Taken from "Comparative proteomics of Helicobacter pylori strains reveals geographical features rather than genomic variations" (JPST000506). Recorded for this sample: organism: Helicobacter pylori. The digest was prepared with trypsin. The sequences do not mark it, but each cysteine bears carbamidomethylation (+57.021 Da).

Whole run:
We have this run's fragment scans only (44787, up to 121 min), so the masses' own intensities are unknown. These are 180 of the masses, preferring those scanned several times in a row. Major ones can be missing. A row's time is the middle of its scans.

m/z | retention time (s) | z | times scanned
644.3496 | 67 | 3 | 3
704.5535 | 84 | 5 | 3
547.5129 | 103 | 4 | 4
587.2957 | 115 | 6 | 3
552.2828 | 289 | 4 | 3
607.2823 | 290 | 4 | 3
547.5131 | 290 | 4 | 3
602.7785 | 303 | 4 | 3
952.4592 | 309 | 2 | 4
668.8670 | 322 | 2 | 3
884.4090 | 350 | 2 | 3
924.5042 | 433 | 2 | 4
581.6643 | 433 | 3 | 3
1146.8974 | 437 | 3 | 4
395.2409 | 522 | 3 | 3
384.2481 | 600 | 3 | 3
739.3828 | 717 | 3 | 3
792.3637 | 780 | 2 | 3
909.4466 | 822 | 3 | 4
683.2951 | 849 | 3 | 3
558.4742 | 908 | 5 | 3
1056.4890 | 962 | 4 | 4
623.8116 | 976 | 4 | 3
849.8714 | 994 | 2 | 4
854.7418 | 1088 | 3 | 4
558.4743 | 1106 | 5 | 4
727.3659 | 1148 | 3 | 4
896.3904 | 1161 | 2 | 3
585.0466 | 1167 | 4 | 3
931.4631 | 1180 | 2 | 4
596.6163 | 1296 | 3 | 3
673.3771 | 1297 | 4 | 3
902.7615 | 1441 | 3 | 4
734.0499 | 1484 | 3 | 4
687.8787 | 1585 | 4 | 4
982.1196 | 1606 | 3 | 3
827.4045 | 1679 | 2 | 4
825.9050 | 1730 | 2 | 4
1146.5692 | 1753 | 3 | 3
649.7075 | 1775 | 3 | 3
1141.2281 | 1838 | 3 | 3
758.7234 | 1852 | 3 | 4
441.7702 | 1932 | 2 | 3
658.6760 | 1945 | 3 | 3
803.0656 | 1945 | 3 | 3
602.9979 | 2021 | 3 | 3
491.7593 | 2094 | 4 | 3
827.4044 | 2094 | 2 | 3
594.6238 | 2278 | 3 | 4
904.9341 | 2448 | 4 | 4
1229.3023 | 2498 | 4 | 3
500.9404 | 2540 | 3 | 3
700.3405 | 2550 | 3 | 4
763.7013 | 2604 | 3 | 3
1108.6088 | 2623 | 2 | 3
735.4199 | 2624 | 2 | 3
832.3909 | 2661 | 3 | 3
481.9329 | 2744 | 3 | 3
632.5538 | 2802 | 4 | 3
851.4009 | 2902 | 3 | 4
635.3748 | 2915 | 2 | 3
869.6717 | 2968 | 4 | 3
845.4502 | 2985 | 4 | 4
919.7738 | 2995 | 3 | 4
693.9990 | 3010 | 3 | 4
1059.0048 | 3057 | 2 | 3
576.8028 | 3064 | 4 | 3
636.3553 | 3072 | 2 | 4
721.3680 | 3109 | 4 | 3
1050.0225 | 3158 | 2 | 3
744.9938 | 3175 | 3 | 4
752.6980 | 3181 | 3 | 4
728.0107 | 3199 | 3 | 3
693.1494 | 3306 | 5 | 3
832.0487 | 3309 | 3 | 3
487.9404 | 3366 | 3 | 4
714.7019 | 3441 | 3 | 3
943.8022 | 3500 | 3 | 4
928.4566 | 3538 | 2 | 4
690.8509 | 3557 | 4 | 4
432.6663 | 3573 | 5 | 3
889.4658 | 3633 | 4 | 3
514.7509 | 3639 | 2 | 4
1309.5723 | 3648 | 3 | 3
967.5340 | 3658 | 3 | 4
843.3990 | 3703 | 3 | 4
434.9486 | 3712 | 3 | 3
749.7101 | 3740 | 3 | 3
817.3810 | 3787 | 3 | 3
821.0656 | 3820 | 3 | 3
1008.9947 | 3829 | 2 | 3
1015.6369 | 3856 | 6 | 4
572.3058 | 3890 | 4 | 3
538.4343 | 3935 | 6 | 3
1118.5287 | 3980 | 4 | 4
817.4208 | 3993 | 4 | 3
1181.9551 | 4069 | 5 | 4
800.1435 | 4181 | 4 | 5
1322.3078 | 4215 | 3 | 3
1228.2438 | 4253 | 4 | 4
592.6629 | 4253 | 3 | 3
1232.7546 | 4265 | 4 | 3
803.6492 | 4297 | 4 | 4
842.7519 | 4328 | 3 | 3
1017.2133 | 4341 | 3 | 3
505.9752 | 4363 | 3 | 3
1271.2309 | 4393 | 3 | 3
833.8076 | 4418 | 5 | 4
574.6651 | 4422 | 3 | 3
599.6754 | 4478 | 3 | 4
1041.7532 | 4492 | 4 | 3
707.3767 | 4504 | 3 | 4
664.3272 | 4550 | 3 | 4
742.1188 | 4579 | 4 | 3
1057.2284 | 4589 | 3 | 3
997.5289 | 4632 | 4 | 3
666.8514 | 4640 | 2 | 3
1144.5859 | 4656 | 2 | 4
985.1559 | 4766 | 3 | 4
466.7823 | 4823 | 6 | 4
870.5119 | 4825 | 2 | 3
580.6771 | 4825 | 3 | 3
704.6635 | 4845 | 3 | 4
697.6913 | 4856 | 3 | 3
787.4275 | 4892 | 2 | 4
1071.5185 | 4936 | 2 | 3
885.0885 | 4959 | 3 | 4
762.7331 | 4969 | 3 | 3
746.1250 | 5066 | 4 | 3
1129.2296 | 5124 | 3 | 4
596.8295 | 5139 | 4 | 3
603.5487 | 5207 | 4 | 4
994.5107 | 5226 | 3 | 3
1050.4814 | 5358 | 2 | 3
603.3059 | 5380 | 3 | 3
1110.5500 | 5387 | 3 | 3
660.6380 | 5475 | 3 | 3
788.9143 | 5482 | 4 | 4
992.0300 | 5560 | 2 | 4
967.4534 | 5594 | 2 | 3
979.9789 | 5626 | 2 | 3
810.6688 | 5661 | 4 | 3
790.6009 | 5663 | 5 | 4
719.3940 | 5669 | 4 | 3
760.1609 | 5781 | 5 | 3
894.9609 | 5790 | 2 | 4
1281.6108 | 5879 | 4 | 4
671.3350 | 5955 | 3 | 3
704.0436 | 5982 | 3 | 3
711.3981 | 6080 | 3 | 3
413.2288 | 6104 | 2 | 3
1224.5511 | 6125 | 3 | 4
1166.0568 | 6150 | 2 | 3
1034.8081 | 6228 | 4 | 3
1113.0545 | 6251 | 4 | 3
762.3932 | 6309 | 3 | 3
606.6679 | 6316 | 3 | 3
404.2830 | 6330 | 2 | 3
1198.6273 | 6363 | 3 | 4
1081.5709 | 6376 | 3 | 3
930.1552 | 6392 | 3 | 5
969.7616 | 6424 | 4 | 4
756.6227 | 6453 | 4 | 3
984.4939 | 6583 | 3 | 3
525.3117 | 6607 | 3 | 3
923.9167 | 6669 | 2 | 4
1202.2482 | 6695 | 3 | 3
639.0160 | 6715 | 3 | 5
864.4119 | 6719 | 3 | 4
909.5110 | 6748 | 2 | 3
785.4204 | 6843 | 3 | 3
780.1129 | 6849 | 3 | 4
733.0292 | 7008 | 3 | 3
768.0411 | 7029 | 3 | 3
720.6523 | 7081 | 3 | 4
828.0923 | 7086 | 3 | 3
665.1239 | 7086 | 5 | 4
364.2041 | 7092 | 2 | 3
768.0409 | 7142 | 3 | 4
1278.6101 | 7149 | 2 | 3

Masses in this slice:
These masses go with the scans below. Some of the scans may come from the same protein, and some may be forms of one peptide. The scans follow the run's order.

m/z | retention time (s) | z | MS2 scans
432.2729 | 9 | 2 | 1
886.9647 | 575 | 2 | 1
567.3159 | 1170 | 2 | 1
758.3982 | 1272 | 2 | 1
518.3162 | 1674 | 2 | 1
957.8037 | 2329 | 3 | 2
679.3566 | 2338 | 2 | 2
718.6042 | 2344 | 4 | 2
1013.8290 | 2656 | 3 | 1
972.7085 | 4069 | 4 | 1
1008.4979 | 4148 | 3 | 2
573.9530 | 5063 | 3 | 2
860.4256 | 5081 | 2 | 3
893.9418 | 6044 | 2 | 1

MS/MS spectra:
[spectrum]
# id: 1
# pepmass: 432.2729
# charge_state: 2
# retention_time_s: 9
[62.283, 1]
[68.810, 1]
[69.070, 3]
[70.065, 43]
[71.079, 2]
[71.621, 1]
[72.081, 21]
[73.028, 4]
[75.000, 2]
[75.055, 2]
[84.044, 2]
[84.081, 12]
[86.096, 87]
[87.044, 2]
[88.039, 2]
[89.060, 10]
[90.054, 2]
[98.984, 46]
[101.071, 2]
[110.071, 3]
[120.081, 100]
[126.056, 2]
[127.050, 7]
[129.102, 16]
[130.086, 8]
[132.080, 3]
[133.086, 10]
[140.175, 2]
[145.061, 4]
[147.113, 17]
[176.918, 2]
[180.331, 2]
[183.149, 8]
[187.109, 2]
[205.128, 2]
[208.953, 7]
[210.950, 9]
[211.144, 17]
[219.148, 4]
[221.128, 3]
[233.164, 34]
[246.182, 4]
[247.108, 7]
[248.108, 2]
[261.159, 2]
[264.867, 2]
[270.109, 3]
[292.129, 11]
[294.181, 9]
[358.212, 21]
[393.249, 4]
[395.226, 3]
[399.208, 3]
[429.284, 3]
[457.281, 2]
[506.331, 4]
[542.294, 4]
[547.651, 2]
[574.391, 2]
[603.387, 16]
Explained peaks: {"y1+ +K": 147.113, "y2+ +V": 246.182, "y3+ +F": 393.249, "y4+ +L": 506.331, "y5+ +P": 603.387, "b2+ +IF": 261.159, "b3+ +P": 358.212, "y1-H2O+": 129.102, "y1-NH3+": 130.086, "a2+": 233.164, "int PL-CO": 183.149, "int PL": 211.144, "int PLFV": 457.281, "P immonium": 70.065, "V immonium": 72.081, "K-NH3 immonium": 84.081, "L/I immonium": 86.096, "F immonium": 120.081}
Suggested sequence: IFPLFVK (very strong, 99%)
Source protein: Lipid-A-disaccharide synthase (lpxB, A0ABD7CDF0)

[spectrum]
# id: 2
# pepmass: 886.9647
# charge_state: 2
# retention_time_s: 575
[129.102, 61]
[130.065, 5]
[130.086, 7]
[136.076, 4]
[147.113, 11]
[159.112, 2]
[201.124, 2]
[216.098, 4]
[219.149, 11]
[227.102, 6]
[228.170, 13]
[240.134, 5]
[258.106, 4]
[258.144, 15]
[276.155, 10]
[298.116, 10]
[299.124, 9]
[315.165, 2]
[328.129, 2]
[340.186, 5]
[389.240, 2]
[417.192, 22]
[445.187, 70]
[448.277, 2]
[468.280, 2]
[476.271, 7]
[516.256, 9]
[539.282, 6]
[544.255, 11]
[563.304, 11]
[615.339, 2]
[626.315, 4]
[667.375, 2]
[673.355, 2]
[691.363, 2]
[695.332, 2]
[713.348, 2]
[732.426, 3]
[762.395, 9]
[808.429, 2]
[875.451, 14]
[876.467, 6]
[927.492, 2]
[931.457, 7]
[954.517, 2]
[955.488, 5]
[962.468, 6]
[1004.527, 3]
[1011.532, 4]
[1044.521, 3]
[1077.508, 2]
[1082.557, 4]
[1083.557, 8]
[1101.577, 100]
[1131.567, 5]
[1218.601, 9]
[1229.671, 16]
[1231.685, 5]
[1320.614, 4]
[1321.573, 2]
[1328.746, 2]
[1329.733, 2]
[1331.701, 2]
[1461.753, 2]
Explained peaks: {"y1+ +K": 147.113, "y2+ +E": 276.155, "y3+ +I": 389.240, "y4+ +S": 476.271, "y5+ +S": 563.304, "y6+ +Q": 691.363, "y7+ +A": 762.395, "y9+ +EI": 1004.527, "y10+ +P": 1101.577, "y11+ +K": 1229.671, "y11++": 615.339, "y12+ +V": 1328.746, "b2+ +(pyro)-QW": 298.116, "b3+ +F": 445.187, "b4+ +V": 544.255, "b8+": 1011.532, "b9+ +A": 1082.557, "y1-H2O+": 129.102, "y1-NH3+": 130.086, "y2-H2O+": 258.144, "y6-H2O+": 673.355, "y10-H2O+": 1083.557, "a3+": 417.192, "a4+": 516.256, "int SI": 201.124, "int QS": 216.098, "int PE": 227.102, "int VK": 228.170, "int PEI": 340.186, "int KPEI": 468.280, "int PEIAQ": 539.282, "int PEIAQS": 626.315, "y12+ iso1": 1329.733}
Suggested sequence: (pyro)-QWFVKPEIAQSSIEK (very strong, 99%)
Source protein: Valine--tRNA ligase (valS, P56000)

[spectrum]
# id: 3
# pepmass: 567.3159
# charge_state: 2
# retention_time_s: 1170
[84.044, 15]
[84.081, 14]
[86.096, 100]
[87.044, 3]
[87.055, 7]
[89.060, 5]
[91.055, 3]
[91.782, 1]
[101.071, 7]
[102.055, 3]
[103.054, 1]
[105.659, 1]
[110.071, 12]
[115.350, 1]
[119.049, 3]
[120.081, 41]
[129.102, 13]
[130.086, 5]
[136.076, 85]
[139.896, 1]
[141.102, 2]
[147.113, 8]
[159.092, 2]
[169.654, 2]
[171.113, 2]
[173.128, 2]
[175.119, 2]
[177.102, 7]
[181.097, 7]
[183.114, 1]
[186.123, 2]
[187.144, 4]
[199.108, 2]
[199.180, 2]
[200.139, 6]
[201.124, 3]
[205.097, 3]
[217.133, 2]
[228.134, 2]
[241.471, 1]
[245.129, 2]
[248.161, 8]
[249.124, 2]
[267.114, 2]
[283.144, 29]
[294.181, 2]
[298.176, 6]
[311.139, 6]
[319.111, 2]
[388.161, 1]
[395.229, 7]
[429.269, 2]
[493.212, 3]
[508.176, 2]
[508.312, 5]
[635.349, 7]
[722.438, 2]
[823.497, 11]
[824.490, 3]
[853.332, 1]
Explained peaks: {"y1+ +K": 147.113, "y2+ +T": 248.161, "y3+ +F": 395.229, "y4+ +L": 508.312, "y6+ +TL": 722.438, "y7+ +T": 823.497, "b2+ +YF": 311.139, "y1-H2O+": 129.102, "y1-NH3+": 130.086, "a2+": 283.144, "int FT": 249.124, "int TTLL": 429.269, "K-NH3 immonium": 84.081, "L/I immonium": 86.096, "F immonium": 120.081, "Y immonium": 136.076, "y7+ iso1": 824.490}
Suggested sequence: YFTTLLFTK (very strong, 99%)
Source protein: Membrane protein insertase YidC (yidC, A0A7K1NZM4)

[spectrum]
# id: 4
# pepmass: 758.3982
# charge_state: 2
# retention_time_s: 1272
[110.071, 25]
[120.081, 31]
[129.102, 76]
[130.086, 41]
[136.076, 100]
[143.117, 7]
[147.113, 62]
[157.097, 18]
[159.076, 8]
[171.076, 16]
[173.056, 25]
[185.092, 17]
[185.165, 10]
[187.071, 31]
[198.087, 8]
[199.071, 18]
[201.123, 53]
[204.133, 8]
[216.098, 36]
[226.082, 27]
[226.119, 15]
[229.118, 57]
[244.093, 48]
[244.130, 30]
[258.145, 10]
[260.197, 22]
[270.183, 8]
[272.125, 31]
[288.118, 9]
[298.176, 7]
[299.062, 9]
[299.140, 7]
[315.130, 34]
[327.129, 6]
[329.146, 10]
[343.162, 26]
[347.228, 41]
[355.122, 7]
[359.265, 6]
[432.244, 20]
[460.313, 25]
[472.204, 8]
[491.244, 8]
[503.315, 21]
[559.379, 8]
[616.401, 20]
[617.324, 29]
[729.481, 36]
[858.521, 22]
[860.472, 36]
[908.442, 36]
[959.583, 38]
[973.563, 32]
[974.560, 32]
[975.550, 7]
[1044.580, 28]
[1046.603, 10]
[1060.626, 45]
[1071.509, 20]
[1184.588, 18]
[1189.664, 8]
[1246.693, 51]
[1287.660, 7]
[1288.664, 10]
Explained peaks: {"y1+ +K": 147.113, "y2+ +L": 260.197, "y3+ +V": 359.265, "y5+ +GS": 503.315, "y6+ +L": 616.401, "y8+ +DE": 860.472, "y9+ +I": 973.563, "b2+ +VE": 229.118, "b3+ +N": 343.162, "b4+ +E": 472.204, "y1-H2O+": 129.102, "y1-NH3+": 130.086, "a2+": 201.123, "int GSV-H2O": 226.119, "int GSV": 244.130, "int LGS": 258.145, "int NEA": 315.130, "y9+ iso1": 974.560, "y9+ iso2": 975.550}
Suggested sequence: VENEAIDELGSVLK (very strong, 99%)
Source protein: Valine--tRNA ligase (valS, P56000)

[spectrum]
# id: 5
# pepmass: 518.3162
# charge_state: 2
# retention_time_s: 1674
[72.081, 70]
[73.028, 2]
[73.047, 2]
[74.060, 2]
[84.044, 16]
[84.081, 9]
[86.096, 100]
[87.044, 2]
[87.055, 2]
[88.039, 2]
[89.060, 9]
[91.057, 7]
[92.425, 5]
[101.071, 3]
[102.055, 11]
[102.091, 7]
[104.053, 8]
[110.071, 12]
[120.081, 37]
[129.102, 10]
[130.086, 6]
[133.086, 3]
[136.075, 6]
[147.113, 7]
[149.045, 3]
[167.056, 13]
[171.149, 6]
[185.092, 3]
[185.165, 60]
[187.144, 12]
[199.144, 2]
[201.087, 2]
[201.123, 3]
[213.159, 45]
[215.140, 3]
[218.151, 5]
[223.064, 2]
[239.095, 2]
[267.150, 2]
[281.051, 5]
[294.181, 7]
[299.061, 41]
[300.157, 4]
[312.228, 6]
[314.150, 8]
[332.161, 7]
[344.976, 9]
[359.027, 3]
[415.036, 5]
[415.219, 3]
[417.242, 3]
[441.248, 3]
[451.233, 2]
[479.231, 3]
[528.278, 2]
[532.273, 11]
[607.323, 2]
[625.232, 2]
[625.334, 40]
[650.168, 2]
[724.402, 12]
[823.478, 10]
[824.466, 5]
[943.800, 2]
Explained peaks: {"y1+ +K": 147.113, "y2+ +F": 294.181, "y3+ +F": 441.248, "y4+ +S": 528.278, "y5+ +P": 625.334, "y6+ +V": 724.402, "y7+ +V": 823.478, "b2+ +VL": 213.159, "b3+ +V": 312.228, "y1-H2O+": 129.102, "y1-NH3+": 130.086, "y5-H2O+": 607.323, "a2+": 185.165, "int VV-CO": 171.149, "int PS": 185.092, "int VV": 199.144, "int PSF-H2O": 314.150, "int PSF": 332.161, "int PSFF": 479.231, "V immonium": 72.081, "K-NH3 immonium": 84.081, "L/I immonium": 86.096, "F immonium": 120.081}
Suggested sequence: VLVVPSFFK (very strong, 99%)
Source protein: Lipid-A-disaccharide synthase (lpxB, A0ABD7CDF0)

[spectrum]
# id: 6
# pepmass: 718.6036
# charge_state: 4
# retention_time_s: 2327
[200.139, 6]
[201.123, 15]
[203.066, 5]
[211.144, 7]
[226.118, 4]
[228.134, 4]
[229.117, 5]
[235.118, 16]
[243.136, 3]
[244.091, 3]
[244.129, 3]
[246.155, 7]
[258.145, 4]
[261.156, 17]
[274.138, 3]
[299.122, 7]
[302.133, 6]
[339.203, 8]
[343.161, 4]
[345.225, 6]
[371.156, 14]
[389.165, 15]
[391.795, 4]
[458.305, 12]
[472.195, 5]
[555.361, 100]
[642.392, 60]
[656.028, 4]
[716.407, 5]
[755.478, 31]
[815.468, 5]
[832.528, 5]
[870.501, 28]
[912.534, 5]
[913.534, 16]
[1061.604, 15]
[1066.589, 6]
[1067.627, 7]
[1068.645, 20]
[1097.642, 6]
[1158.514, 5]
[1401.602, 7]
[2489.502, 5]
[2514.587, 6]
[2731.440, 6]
Explained peaks: {"y2+ +AR": 246.155, "y3+ +V": 345.225, "y4+ +L": 458.305, "y5+ +P": 555.361, "y6+ +S": 642.392, "y7+ +L": 755.478, "y8+ +D": 870.501, "y10+ +NL": 1097.642, "b3+ +SVS": 274.138, "b4+ +D": 389.165, "b4-H2O+": 371.156, "int NL-CO": 200.139, "int LS": 201.123, "int SD": 203.066, "int PL": 211.144, "int NL": 228.134, "int LD": 229.117, "int LE": 243.136, "int EN": 244.091, "int VSD": 302.133, "int NLD": 343.161}
Suggested sequence: SVSDVGEFCQTHANLENLDLSPLVAR (strong, 90%)
Source protein: a variant or close relative of Valine--tRNA ligase (valS, P56000)

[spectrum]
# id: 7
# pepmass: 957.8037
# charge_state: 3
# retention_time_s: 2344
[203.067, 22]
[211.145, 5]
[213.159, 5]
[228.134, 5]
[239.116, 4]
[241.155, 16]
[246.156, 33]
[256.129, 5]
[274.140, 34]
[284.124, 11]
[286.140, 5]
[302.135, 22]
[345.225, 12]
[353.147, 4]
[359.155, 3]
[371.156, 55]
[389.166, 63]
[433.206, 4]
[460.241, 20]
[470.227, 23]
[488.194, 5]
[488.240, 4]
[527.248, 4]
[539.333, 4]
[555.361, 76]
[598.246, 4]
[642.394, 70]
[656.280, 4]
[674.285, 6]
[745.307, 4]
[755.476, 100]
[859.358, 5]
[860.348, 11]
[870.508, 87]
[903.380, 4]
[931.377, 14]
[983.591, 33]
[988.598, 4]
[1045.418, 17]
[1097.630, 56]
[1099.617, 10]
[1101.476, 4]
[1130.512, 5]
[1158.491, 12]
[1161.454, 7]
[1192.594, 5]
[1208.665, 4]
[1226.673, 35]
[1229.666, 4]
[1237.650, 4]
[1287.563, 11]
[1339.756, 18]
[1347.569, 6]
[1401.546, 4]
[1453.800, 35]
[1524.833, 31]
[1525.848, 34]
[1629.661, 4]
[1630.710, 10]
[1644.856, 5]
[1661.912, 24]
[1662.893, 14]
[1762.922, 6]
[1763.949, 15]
Same neutral mass as scan 6, at another charge and at about the same time. Recurring here: that scan's b4+, y2+, y3+, y5+, y6+, y7+, y8+ and y10+.
Explained peaks: {"y2+ +AR": 246.156, "y3+ +V": 345.225, "y5+ +PL": 555.361, "y6+ +S": 642.394, "y7+ +L": 755.476, "y8+ +D": 870.508, "y9+ +L": 983.591, "y10+ +N": 1097.630, "y11+ +E": 1226.673, "y12+ +L": 1339.756, "y13+ +N": 1453.800, "y14+ +A": 1524.833, "y15+ +H": 1661.912, "y21++": 1192.594, "b3+ +SVS": 274.140, "b4+ +D": 389.166, "b5+ +V": 488.240, "b12+": 1347.569, "y11-H2O+": 1208.665, "y15-NH3+": 1644.856, "b3-H2O+": 256.129, "b4-H2O+": 371.156, "b5-H2O+": 470.227, "b6-H2O+": 527.248, "a5+": 460.241, "int SD": 203.067, "int PL": 211.145, "int LV": 213.159, "int NL": 228.134, "int TH": 239.116, "int VSD-H2O": 284.124, "int VGE": 286.140, "int VSD": 302.135, "int SDVG": 359.155, "int VGEF": 433.206, "y14+ iso1": 1525.848, "y15+ iso1": 1662.893}
Suggested sequence: SVSDVGEFCQTHANLENLDLSPLVAR (very strong, 99%)
Source protein: a variant or close relative of Valine--tRNA ligase (valS, P56000)

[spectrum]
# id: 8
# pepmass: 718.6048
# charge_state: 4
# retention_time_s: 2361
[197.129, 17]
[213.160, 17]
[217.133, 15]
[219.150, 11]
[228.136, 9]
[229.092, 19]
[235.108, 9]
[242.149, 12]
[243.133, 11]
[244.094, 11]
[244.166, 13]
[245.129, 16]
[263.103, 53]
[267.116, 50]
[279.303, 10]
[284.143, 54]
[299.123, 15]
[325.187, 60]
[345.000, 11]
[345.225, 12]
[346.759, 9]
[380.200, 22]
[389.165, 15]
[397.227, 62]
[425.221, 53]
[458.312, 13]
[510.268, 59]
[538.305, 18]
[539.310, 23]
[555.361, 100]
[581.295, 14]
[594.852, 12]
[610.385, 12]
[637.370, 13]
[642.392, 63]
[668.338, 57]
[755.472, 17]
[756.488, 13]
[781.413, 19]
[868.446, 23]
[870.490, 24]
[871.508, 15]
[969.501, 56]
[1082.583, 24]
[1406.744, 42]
The same neutral mass as scan 7, in a different charge state and at about the same time. Shared peaks include that scan's b4+, y3+, y5+, y6+, y7+ and y8+.
Explained peaks: {"y3+ +VAR": 345.225, "y4+ +L": 458.312, "y5+ +P": 555.361, "y6+ +S": 642.392, "y7+ +L": 755.472, "y8+ +D": 870.490, "b4+": 389.165}
Suggested sequence: SVSDVGEFCQTHANLENLDLSPLVAR (strong, 90%)
Source protein: a variant or close relative of Valine--tRNA ligase (valS, P56000)

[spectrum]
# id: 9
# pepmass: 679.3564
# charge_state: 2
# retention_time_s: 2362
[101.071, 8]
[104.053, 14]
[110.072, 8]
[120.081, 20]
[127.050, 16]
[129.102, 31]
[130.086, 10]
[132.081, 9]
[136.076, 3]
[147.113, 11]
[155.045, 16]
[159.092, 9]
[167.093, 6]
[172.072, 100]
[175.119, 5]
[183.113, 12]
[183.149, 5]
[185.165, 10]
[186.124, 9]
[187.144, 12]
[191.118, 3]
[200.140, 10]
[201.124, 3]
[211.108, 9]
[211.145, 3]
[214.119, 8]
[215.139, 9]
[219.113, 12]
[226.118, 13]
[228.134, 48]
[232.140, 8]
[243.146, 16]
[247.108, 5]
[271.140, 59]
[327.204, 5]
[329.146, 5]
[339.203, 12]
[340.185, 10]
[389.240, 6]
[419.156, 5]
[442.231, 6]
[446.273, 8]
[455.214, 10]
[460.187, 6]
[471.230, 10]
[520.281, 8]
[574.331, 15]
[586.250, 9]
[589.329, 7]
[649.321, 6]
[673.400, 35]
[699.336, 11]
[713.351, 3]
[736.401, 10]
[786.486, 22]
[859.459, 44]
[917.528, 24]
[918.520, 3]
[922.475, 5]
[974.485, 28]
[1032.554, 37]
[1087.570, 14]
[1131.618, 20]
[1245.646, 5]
Explained peaks: {"y1+ +K": 147.113, "y3+ +IE": 389.240, "y4+ +M": 520.281, "y5+ +E": 649.321, "y7+ +PL": 859.459, "y8+ +D": 974.485, "y9+ +I": 1087.570, "b2+ +GN": 172.072, "b3+ +V": 271.140, "y1-H2O+": 129.102, "y1-NH3+": 130.086, "b2-NH3+": 155.045, "a3+": 243.146, "int PLE": 340.185, "int DPLE": 455.214, "int PLEM": 471.230, "int PLEMIE": 713.351, "M immonium": 104.053}
Suggested sequence: GNVIDPLEMIEK (very strong, 99%)
Source protein: Valine--tRNA ligase (valS, P56000)
Probable co-eluting peptide: INVDMIVQTIGR, charge 2, m/z 679.88; its peaks: y1+ 175.119, b2+ 228.134, y2+ 232.140, b3+ 327.204, b4+ 442.231, y4+ 446.273, y5+ 574.331, y6+ 673.400, y7+ 786.486, y8+ 917.528, y9+ 1032.554, y10+ 1131.618, y11+ 1245.646

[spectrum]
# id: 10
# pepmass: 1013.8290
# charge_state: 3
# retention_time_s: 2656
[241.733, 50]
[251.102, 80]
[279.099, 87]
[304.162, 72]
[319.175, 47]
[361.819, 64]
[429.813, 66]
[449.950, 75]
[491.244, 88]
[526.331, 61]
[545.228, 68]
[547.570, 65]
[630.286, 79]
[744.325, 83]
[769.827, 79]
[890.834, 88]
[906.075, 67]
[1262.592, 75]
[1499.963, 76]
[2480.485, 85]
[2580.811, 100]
Explained peaks: {"y2+ +ER": 304.162, "y5+ +PND": 630.286, "y6+ +N": 744.325, "b2+ +DY": 279.099, "b4+ +LV": 491.244, "a2+": 251.102}
Suggested sequence: DYLVVATTRPETLFGDSALM(ox)VNPNDER (very weak, 30%); or DYLVVATTRPETLFGDSAIM(ox)VNPNDER (very weak, 30%)
Source protein: Valine--tRNA ligase (valS, P56000), if the peptide is right

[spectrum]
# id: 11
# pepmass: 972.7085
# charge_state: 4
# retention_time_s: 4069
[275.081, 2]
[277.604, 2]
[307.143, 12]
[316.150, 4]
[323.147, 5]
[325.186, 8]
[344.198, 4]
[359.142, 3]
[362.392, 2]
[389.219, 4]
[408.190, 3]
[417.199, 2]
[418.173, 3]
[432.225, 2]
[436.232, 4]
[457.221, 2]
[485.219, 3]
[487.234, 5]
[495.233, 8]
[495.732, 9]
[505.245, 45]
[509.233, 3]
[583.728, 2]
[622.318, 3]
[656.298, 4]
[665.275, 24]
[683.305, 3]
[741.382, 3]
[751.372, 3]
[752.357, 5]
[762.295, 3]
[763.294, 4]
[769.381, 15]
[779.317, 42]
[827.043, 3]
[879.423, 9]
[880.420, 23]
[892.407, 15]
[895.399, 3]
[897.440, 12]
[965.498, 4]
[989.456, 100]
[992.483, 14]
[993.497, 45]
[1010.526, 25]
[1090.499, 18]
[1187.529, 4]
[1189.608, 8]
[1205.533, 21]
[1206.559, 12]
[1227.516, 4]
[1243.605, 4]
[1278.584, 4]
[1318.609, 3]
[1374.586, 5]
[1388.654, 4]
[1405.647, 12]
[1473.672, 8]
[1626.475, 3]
Explained peaks: {"y2+ +CK": 307.143, "y3+ +T": 408.190, "y4+ +P": 505.245, "y5+ +C": 665.275, "y6+ +N": 779.317, "y7+ +L": 892.407, "y8+ +P": 989.456, "y8++": 495.233, "y9+ +T": 1090.499, "y10+ +D": 1205.533, "y11+ +L": 1318.609, "y12+ +S": 1405.647, "b3+ +QLF": 389.219, "b6+ +WGH": 769.381, "b7+ +Q": 897.440, "b8+ +I": 1010.526, "y4-H2O+": 487.234, "y6-NH3+": 762.295, "y10-H2O+": 1187.529, "b6-H2O+": 751.372, "b6-NH3+": 752.357, "b7-H2O+": 879.423, "b7-NH3+": 880.420, "b8-NH3+": 993.497, "b10-NH3+": 1189.608, "a6+": 741.382, "int NC": 275.081, "int SLD": 316.150, "int GHQ": 323.147, "int PLN": 325.186, "int PVF": 344.198, "int CPT": 359.142, "int SLDT": 417.199, "int GHQI": 436.232, "int PLNC": 485.219, "int WGHQ": 509.233, "y8++ iso1": 495.732}
Suggested sequence: QLFWGHQIPVFTCENNHQFVSLDTPLNCPTCK (strong, 90%)
Source protein: a variant or close relative of Valine--tRNA ligase (valS, P56000)

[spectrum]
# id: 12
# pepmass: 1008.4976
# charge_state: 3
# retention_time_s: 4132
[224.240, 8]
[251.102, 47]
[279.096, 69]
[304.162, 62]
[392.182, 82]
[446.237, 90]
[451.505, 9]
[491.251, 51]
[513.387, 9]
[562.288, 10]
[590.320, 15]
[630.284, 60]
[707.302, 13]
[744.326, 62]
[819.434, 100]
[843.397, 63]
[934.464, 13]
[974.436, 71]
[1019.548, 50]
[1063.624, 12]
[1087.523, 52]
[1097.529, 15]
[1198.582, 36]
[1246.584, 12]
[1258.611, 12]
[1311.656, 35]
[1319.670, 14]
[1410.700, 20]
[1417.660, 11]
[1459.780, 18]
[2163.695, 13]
Explained peaks: {"y2+ +ER": 304.162, "y5+ +PND": 630.284, "y6+ +N": 744.326, "y7+ +V": 843.397, "y8+ +M": 974.436, "y9+ +L": 1087.523, "b2+ +DY": 279.096, "b3+ +L": 392.182, "b4+ +V": 491.251, "b5+ +V": 590.320, "b9+": 1019.548, "b13+": 1459.780, "y23-NH3++": 1258.611, "a2+": 251.102}
Suggested sequence: DYLVVATTRPETLFGDSALMVNPNDER (weak, 50%); or DYLVVATTRPETLFGDSAIMVNPNDER (weak, 50%)
Source protein: Valine--tRNA ligase (valS, P56000)

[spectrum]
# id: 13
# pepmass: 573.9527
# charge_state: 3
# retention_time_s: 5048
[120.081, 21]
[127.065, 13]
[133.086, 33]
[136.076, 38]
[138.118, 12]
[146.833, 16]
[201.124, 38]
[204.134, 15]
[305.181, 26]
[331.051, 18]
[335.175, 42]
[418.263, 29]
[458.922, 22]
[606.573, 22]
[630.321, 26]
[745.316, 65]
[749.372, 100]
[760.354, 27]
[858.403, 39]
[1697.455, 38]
Explained peaks: {"y3+ +GTK": 305.181, "y4+ +I": 418.263, "y7+ +DSE": 749.372, "b7+": 745.316, "b8+ +L": 858.403, "y4-NH3++": 201.124, "F immonium": 120.081}
Suggested sequence: DPQGFEALIDSEIGTK (strong, 90%)
Source protein: Membrane protein insertase YidC (yidC, A0A7K1NZM4)

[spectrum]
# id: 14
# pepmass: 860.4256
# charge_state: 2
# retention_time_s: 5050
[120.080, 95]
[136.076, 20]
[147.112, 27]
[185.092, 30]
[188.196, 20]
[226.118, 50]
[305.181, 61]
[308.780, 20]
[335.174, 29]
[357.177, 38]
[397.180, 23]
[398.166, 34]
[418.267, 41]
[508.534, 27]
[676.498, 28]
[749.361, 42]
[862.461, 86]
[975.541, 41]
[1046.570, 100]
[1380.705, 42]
The same neutral mass as scan 13, at another charge and at about the same time. Shared peaks include scan 13's y3+, y4+ and y7+.
Explained peaks: {"y1+ +K": 147.112, "y3+ +GT": 305.181, "y4+ +I": 418.267, "y7+ +DSE": 749.361, "y8+ +I": 862.461, "y9+ +L": 975.541, "y10+ +A": 1046.570, "b4+": 398.166, "a2+": 185.092, "int PQ": 226.118, "F immonium": 120.080}
Suggested sequence: DPQGFEALIDSEIGTK (very strong, 99%)
Source protein: Membrane protein insertase YidC (yidC, A0A7K1NZM4)

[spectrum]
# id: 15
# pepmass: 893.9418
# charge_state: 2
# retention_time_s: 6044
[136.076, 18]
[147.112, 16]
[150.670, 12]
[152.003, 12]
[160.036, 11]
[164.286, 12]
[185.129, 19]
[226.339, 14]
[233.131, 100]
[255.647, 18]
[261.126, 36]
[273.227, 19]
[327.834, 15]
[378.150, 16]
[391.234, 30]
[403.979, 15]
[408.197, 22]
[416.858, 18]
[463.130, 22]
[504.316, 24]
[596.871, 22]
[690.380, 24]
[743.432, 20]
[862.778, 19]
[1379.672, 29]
Explained peaks: {"y1+ +K": 147.112, "y3+ +PF": 391.234, "y4+ +L": 504.316, "y6+ +GE": 690.380, "y12+": 1379.672, "b2+ +M(ox)L": 261.126, "b3+ +F": 408.197, "a2+": 233.131}
Suggested sequence: M(ox)LFCSESLLGELPFK (strong, 90%)
Source protein: Valine--tRNA ligase (valS, P56000)

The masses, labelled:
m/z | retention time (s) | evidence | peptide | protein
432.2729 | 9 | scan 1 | IFPLFVK | lpxB
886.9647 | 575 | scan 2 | (pyro)-QWFVKPEIAQSSIEK | valS
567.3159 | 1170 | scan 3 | YFTTLLFTK | yidC
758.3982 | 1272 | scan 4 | VENEAIDELGSVLK | valS
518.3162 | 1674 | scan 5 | VLVVPSFFK | lpxB
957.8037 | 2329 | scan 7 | SVSDVGEFCQTHANLENLDLSPLVAR | a variant or close relative of valS
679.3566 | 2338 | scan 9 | GNVIDPLEMIEK | valS
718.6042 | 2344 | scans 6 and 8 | SVSDVGEFCQTHANLENLDLSPLVAR | a variant or close relative of valS
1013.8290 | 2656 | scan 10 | DYLVVATTRPETLFGDSALM(ox)VNPNDER (only a guess) | valS, if the peptide is right
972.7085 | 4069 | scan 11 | QLFWGHQIPVFTCENNHQFVSLDTPLNCPTCK | a variant or close relative of valS
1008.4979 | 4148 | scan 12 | DYLVVATTRPETLFGDSALMVNPNDER (I or L uncertain) | valS
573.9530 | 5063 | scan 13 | DPQGFEALIDSEIGTK | yidC
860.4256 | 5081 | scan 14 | DPQGFEALIDSEIGTK | yidC
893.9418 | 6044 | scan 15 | M(ox)LFCSESLLGELPFK | valS

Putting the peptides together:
- Scans 1 and 5: 2 peptides of Lipid-A-disaccharide synthase (lpxB, A0ABD7CDF0). These scans cover residues 181-187 and 202-210 of its 360 residues.
- Scans 2, 4, 6, 7, 8, 9, 11, 12 and 15: 7 peptides of Valine--tRNA ligase (valS, P56000) or of its close relatives. Scan 10 may belong here too.
- Scans 3, 13 and 14: 2 peptides of Membrane protein insertase YidC (yidC, A0A7K1NZM4). These scans cover residues 264-288 of its 546 residues.